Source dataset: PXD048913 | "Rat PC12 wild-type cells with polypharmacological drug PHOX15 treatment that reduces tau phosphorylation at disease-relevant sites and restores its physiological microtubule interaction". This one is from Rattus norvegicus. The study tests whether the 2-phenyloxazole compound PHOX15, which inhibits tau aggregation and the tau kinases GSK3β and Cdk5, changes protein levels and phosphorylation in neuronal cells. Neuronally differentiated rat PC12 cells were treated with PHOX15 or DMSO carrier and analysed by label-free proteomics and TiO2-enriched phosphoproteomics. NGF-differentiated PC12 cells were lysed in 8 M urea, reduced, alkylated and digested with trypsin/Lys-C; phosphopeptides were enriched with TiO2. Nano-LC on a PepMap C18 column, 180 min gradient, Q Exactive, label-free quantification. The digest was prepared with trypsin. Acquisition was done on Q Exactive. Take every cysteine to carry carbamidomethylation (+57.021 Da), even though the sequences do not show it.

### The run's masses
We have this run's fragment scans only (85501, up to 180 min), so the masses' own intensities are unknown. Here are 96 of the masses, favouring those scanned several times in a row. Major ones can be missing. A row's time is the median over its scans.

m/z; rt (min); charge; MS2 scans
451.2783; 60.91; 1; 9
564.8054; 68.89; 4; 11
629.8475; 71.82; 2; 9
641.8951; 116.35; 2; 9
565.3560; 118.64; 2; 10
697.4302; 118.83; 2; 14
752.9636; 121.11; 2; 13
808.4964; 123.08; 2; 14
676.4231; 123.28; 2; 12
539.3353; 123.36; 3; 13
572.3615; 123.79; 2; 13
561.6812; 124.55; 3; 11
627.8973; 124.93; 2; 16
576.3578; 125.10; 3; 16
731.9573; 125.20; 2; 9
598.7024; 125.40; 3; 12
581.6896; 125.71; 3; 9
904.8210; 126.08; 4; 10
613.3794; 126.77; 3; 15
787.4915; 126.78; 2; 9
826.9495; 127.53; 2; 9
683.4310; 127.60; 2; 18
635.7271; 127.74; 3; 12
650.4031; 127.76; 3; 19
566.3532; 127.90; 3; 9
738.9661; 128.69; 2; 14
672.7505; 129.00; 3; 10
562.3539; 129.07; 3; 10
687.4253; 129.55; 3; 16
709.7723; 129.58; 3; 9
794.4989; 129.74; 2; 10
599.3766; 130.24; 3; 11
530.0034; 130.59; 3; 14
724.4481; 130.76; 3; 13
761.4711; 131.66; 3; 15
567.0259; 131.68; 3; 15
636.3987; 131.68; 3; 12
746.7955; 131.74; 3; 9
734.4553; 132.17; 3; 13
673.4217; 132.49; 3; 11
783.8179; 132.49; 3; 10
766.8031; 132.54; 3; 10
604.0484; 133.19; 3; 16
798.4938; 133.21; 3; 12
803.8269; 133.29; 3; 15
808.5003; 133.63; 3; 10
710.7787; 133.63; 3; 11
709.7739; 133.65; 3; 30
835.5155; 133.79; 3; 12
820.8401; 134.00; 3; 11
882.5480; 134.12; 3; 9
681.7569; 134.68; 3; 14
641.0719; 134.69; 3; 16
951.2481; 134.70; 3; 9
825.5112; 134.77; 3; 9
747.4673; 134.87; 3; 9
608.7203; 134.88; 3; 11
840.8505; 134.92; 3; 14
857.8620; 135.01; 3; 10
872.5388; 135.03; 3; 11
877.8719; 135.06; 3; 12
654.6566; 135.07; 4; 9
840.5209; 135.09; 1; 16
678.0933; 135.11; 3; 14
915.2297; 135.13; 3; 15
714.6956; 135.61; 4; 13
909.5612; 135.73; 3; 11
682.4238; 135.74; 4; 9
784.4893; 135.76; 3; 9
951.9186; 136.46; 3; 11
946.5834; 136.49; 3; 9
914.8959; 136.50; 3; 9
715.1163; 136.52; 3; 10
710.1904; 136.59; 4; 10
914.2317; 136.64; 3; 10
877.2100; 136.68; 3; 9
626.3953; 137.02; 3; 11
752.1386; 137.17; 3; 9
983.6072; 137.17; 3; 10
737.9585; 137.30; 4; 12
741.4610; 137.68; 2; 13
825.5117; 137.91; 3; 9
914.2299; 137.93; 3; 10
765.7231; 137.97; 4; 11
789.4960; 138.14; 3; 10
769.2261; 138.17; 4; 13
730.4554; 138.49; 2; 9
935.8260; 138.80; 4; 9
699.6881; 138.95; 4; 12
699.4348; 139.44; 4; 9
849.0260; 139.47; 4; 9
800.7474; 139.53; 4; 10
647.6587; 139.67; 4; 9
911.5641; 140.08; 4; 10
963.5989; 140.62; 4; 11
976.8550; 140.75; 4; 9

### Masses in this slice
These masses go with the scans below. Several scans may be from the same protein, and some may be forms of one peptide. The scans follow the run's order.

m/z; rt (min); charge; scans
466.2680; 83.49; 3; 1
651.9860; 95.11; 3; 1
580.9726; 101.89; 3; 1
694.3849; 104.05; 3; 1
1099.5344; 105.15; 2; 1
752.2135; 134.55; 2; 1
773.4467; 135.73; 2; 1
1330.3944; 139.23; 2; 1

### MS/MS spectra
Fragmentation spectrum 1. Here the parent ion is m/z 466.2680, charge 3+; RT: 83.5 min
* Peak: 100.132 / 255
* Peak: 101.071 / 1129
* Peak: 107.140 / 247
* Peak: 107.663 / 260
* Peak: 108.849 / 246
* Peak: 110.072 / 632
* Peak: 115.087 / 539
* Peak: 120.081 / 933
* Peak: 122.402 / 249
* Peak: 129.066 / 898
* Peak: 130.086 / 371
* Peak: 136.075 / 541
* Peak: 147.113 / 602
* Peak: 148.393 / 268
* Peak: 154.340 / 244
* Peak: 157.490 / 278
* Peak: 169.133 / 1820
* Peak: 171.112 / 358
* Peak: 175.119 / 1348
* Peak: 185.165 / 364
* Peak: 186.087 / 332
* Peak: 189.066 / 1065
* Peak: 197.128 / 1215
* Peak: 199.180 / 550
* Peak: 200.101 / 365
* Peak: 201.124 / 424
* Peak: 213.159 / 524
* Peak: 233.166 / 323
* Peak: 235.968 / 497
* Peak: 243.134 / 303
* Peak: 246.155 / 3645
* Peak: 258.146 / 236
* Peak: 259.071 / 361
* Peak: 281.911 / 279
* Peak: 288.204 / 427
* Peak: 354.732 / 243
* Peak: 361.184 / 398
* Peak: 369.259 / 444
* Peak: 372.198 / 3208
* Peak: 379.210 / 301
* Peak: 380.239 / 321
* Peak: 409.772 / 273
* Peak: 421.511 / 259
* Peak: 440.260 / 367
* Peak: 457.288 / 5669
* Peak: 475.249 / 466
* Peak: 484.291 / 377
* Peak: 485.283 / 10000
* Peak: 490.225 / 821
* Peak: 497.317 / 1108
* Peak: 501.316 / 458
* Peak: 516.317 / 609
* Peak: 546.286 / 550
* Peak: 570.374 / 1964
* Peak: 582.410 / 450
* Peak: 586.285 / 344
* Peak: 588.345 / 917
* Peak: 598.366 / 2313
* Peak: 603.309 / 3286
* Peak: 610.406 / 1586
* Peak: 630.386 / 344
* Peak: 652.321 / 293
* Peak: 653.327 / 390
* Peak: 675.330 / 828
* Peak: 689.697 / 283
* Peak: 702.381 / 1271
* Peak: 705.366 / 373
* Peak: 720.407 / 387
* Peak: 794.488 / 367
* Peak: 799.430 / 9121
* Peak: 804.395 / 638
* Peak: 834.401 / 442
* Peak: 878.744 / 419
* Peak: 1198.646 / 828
Ranking:
1. RTNIIPVIEDAR - 0.65
2. RTNIIPVLEDAR - 0.30
The sequence fits with Ile and with Leu.
From: rRNA 2'-O-methyltransferase fibrillarin (Fbl, P22509)
Fragment ions, assuming the first: b4 = 485.283 | y7 = 799.430 | a4 = 457.288 | y2 = 246.155 | y5 = 603.309 | b3 = 372.198 | b5 = 598.366 | a5 = 570.374 | int(PV-CO) = 169.133 | y1 = 175.119 | y6 = 702.381 | int(PV) = 197.128 | y4 = 490.225 | int(VI) = 213.159 | y3 = 361.184 | b7 = 794.488 | int(VI-CO) = 185.165 | y5-NH3 = 586.285 | int(IE) = 243.134

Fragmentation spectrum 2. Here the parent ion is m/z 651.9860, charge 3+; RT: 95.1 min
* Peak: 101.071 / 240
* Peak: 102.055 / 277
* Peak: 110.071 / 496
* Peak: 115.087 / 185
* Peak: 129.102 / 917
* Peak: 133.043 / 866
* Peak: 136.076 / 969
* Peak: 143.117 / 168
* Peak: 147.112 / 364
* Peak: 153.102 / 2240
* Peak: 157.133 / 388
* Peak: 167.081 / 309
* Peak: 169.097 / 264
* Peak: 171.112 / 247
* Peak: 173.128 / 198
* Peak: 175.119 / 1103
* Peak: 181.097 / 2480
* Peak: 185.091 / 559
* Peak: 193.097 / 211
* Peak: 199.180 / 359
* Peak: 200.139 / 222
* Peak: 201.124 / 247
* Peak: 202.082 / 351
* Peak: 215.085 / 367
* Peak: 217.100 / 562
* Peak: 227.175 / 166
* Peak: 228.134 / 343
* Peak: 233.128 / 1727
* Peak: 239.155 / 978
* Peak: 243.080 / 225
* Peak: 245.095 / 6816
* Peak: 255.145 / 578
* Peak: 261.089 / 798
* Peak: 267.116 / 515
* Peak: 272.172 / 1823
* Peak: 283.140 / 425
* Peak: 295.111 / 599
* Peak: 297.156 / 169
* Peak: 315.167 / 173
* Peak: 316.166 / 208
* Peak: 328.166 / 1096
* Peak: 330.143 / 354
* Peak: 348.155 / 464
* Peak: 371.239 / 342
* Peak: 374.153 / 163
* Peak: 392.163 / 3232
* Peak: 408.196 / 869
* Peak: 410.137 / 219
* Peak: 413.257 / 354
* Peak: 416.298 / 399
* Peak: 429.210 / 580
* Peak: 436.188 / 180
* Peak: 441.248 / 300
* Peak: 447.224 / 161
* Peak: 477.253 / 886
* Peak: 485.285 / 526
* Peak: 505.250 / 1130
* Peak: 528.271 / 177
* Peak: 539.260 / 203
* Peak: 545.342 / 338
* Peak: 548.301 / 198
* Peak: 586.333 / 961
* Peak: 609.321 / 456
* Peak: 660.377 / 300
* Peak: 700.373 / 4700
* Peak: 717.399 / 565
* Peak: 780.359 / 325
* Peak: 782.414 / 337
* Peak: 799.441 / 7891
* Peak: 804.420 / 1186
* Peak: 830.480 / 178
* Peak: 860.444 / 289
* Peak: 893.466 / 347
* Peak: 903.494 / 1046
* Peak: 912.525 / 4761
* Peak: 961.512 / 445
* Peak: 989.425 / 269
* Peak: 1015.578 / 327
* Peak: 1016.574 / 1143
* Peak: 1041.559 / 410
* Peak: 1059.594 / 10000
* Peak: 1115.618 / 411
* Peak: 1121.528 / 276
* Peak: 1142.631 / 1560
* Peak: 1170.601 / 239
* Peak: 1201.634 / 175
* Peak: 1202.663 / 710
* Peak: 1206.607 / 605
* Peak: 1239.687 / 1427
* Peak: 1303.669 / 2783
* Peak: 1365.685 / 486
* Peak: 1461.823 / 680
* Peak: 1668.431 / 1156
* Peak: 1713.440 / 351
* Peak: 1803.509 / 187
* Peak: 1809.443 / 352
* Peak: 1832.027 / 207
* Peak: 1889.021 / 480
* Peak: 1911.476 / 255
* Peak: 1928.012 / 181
Ranking:
1. EMACPYSVLVSGDIKER - 0.90
From: Family with sequence similarity 98, member B (Fam98b, D4AE02)
Fragment ions: y6-NH3 = 700.373 | y7 = 804.420 | y9 = 1016.574 | y1 = 175.119 | y8 = 903.494 | immonium Y = 136.076 | immonium C(cam) = 133.043 | b2 = 261.089 | y11 = 1202.663 | y6 = 717.399 | y4 = 545.342 | y5 = 660.377 | a1 = 102.055 | b2-H2O = 243.080
Probable co-eluting peptide: PM(ox)FIVNTNVPR/2 at m/z 652.34, with b2 = 245.095 | y2 = 272.172 | y3 = 371.239 | b3 = 392.163 | y4 = 485.285 | b4 = 505.250 | y5 = 586.333 | y7 = 799.441 | y8 = 912.525 | y9 = 1059.594

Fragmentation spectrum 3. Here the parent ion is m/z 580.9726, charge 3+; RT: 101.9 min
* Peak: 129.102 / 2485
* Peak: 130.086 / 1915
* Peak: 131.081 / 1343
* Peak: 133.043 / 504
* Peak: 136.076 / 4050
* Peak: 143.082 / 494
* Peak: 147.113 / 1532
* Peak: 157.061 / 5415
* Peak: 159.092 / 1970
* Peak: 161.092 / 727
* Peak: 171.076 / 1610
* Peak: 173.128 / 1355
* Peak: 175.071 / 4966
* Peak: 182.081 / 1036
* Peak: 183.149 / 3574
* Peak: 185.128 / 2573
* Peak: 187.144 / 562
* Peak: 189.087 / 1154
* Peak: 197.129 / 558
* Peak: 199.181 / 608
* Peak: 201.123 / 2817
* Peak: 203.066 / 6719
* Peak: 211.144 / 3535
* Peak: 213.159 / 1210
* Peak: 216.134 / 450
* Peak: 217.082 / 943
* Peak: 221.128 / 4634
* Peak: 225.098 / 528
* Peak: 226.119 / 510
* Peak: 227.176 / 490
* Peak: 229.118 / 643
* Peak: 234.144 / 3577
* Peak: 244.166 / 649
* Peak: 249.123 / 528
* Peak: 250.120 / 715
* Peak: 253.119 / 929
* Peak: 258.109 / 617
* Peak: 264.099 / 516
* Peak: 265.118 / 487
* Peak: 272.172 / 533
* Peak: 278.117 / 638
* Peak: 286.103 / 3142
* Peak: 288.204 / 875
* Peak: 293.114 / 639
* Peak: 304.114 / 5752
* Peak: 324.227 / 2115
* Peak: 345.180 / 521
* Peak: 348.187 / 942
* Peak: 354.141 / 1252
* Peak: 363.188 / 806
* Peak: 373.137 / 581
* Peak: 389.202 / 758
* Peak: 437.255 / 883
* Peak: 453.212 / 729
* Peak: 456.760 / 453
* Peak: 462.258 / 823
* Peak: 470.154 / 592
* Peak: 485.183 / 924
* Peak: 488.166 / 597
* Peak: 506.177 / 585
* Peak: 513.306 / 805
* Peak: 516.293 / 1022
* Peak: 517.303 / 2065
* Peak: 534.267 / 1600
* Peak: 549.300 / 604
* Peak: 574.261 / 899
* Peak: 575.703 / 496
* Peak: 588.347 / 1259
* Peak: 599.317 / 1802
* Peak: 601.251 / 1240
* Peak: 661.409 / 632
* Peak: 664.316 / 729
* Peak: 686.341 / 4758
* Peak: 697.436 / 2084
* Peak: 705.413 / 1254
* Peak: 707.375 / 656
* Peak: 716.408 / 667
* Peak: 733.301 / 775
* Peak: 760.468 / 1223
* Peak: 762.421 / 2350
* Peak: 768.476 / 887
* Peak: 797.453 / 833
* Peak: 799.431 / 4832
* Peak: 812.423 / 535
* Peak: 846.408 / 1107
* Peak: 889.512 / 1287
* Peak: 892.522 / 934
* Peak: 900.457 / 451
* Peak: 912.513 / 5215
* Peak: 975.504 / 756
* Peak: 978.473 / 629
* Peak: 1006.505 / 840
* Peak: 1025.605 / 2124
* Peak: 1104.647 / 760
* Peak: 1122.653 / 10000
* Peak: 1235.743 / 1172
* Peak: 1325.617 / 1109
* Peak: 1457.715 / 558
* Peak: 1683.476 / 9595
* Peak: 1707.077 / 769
Ranking:
1. SDTSDIPLLLSHVESK - 0.99
From: Family with sequence similarity 98, member B (Fam98b, D4AE02)
Fragment ions: y10 = 1122.653 | b2 = 203.066 | b3 = 304.114 | y8 = 912.513 | a2 = 175.071 | y7 = 799.431 | y6 = 686.341 | y2 = 234.144 | b3-H2O = 286.103 | y1-H2O = 129.102 | y9 = 1025.605 | int(IPL) = 324.227 | y1-NH3 = 130.086 | y5 = 599.317 | y1 = 147.113 | b6-H2O = 601.251 | y11 = 1235.743 | y4 = 462.258 | y3 = 363.188 | y9^2 = 513.306 | y10-H2O = 1104.647 | int(SHVE) = 453.212 | b5-H2O = 488.166 | b5 = 506.177 | b4-H2O = 373.137 | y3-H2O = 345.180 | y8^2 = 456.760 | y2-H2O = 216.134

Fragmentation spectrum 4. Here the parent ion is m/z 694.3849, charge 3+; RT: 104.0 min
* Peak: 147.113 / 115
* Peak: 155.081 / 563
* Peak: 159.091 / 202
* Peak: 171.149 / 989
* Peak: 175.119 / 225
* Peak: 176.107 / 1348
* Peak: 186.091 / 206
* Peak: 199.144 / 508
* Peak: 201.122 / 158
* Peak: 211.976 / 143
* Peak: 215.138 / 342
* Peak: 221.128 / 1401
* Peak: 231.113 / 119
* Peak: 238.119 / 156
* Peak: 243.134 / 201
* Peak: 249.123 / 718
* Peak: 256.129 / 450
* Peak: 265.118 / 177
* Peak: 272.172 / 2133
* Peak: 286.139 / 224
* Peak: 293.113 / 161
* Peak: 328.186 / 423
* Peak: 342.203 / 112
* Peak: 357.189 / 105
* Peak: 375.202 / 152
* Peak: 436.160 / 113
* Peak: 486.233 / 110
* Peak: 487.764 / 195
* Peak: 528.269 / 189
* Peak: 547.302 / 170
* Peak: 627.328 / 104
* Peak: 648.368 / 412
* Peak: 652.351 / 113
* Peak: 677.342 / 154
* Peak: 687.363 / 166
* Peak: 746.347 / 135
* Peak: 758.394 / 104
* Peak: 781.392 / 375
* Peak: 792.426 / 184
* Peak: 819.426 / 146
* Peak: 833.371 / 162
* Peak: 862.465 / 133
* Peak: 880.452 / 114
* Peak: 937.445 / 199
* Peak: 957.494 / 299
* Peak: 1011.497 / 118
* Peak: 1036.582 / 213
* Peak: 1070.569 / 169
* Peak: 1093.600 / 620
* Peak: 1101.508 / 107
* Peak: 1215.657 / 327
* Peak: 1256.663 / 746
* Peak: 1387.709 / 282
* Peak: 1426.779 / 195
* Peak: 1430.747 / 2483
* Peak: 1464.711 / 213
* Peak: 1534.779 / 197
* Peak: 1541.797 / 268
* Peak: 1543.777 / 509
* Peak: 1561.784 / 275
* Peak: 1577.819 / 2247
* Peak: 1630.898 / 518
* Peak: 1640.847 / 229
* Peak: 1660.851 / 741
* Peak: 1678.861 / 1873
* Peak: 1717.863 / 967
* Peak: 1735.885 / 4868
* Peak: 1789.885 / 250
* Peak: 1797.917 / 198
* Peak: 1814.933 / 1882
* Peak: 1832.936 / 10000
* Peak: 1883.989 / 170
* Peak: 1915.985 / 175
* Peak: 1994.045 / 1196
Ranking:
1. VVELVDAVYGPYKPYQLK - 0.90
From: Conserved oligomeric Golgi complex subunit 7 (Cog7, Q3T1G7)
Fragment ions: a2 = 171.149 | y10 = 1256.663 | y9 = 1093.600 | b2 = 199.144 | b3 = 328.186 | y5 = 648.368 | y13 = 1541.797 | y8 = 1036.582 | y12 = 1426.779 | y9^2 = 547.302 | y1 = 147.113

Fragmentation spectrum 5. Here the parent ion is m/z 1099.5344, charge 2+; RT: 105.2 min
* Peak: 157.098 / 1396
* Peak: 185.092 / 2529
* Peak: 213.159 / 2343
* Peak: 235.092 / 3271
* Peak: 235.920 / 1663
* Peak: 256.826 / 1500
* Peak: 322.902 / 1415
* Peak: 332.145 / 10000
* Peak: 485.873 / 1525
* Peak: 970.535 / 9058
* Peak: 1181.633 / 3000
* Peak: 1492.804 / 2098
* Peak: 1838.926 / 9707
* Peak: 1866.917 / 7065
Ranking:
1. LVFPERIDPNPVDSESAPSE - 0.90
From: TIP41-like protein (Tiprl, A2VCX1)
Fragment ions: y3 = 332.145 | a17 = 1838.926 | b8 = 970.535 | b17 = 1866.917 | y2 = 235.092 | b10 = 1181.633 | int(PS) = 185.092 | b2 = 213.159 | int(PS-CO) = 157.098

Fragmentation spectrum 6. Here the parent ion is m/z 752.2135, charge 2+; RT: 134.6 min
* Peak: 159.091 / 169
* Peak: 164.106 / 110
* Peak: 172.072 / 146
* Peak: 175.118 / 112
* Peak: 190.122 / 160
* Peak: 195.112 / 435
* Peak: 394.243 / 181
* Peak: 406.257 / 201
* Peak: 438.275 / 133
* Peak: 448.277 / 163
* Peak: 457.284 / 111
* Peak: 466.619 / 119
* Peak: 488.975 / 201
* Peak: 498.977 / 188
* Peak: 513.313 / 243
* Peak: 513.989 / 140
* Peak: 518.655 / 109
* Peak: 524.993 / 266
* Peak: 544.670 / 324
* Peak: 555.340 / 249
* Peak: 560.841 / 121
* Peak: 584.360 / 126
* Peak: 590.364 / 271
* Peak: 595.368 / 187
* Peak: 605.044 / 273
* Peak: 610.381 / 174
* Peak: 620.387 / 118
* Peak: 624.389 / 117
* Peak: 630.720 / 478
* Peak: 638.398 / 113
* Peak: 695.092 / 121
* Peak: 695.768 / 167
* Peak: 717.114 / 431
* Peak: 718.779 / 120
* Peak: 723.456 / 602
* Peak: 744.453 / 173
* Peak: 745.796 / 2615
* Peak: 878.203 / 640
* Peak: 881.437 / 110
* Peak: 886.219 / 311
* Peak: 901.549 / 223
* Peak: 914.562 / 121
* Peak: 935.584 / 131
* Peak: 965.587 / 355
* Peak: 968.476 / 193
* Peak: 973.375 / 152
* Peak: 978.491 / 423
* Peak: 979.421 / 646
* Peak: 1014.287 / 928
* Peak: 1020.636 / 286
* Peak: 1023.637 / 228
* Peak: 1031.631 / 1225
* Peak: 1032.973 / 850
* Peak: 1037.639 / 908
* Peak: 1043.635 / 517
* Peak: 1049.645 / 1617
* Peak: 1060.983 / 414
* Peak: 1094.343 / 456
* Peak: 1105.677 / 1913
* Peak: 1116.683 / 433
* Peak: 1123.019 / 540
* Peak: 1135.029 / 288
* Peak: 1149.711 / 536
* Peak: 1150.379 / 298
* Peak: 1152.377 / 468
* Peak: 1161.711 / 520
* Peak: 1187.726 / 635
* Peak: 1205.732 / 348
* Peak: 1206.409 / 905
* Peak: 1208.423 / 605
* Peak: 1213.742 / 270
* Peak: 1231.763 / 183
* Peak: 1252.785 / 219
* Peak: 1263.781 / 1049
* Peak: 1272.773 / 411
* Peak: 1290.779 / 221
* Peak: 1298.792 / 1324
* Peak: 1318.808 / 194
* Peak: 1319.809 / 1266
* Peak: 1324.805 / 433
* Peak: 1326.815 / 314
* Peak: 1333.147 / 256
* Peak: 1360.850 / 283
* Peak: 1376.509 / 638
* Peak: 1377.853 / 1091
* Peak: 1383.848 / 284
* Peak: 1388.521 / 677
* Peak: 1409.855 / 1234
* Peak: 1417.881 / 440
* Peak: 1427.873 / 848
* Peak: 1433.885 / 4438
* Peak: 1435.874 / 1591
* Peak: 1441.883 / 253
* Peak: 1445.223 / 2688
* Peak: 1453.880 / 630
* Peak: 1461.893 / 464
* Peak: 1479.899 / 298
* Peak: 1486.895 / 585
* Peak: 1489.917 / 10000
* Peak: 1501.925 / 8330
Ranking: none found

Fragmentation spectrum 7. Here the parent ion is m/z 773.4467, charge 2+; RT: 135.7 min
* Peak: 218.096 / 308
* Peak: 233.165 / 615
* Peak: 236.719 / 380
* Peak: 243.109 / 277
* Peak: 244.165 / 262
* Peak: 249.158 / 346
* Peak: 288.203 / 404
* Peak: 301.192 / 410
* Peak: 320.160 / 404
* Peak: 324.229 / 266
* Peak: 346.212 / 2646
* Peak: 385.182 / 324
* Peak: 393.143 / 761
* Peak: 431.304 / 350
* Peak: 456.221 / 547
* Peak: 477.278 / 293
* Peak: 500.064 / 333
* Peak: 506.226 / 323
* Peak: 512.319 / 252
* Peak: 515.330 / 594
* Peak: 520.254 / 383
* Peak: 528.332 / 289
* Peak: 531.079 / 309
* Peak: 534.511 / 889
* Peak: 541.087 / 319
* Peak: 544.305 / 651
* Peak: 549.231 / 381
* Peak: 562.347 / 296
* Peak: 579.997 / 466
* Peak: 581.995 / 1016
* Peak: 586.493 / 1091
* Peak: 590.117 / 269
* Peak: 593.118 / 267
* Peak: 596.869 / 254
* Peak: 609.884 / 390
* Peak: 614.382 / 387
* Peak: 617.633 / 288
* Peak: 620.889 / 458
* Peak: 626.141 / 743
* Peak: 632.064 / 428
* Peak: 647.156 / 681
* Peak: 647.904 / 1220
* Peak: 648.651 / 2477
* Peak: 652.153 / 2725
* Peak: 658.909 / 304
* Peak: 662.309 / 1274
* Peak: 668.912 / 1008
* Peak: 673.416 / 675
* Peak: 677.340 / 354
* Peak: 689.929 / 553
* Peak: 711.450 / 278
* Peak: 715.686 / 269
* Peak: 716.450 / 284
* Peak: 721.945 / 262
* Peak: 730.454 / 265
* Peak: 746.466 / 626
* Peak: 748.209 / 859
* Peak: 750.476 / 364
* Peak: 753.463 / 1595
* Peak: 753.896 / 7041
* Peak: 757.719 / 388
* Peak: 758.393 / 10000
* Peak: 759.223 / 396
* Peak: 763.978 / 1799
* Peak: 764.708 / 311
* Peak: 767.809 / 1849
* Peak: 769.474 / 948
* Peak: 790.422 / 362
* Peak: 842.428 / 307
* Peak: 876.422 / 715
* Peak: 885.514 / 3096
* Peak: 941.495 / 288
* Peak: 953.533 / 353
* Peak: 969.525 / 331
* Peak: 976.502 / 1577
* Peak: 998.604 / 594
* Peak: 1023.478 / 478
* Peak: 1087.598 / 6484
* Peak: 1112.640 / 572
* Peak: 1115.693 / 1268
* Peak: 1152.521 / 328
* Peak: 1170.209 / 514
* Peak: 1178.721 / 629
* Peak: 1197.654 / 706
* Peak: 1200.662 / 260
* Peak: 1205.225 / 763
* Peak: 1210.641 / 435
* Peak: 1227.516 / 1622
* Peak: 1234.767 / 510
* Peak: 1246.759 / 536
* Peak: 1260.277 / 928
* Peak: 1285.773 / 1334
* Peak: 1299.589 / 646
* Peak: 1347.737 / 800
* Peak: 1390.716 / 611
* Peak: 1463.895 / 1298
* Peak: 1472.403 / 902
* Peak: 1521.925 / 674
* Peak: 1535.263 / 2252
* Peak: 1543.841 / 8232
Ranking:
1. VVFIPLLMLCNVK - 0.90
From: Equilibrative nucleoside transporter 1 (Slc29a1, O54698)
Fragment ions: y9 = 1087.598 | b3 = 346.212 | y11 = 1347.737 | y9^2 = 544.305 | y4 = 520.254

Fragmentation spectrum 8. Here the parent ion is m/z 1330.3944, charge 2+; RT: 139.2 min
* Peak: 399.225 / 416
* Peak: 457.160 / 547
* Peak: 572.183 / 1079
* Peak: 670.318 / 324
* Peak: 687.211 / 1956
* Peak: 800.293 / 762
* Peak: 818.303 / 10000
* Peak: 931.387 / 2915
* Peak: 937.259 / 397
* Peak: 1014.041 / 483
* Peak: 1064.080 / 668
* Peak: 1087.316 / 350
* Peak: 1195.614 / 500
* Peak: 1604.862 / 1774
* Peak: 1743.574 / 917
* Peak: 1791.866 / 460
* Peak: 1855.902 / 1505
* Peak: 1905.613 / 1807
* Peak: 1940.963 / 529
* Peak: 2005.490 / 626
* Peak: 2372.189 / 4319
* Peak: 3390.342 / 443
Ranking: unassigned

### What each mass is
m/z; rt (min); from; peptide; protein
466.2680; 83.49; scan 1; RTNIIPVIEDAR (I or L uncertain); Fbl
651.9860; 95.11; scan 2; EMACPYSVLVSGDIKER; Fam98b
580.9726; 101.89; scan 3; SDTSDIPLLLSHVESK; Fam98b
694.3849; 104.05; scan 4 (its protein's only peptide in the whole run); VVELVDAVYGPYKPYQLK; Cog7 (rests on one peptide)
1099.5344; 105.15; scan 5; LVFPERIDPNPVDSESAPSE; Tiprl
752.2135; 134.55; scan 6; unlabelled; -
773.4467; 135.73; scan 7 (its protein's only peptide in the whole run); VVFIPLLMLCNVK; Slc29a1 (rests on one peptide)
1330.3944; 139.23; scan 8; unlabelled; -

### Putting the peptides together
- Scans 2 and 3: 2 peptides of Family with sequence similarity 98, member B (Fam98b, D4AE02). These scans cover residues 90-106 and 162-177 of its 434 residues.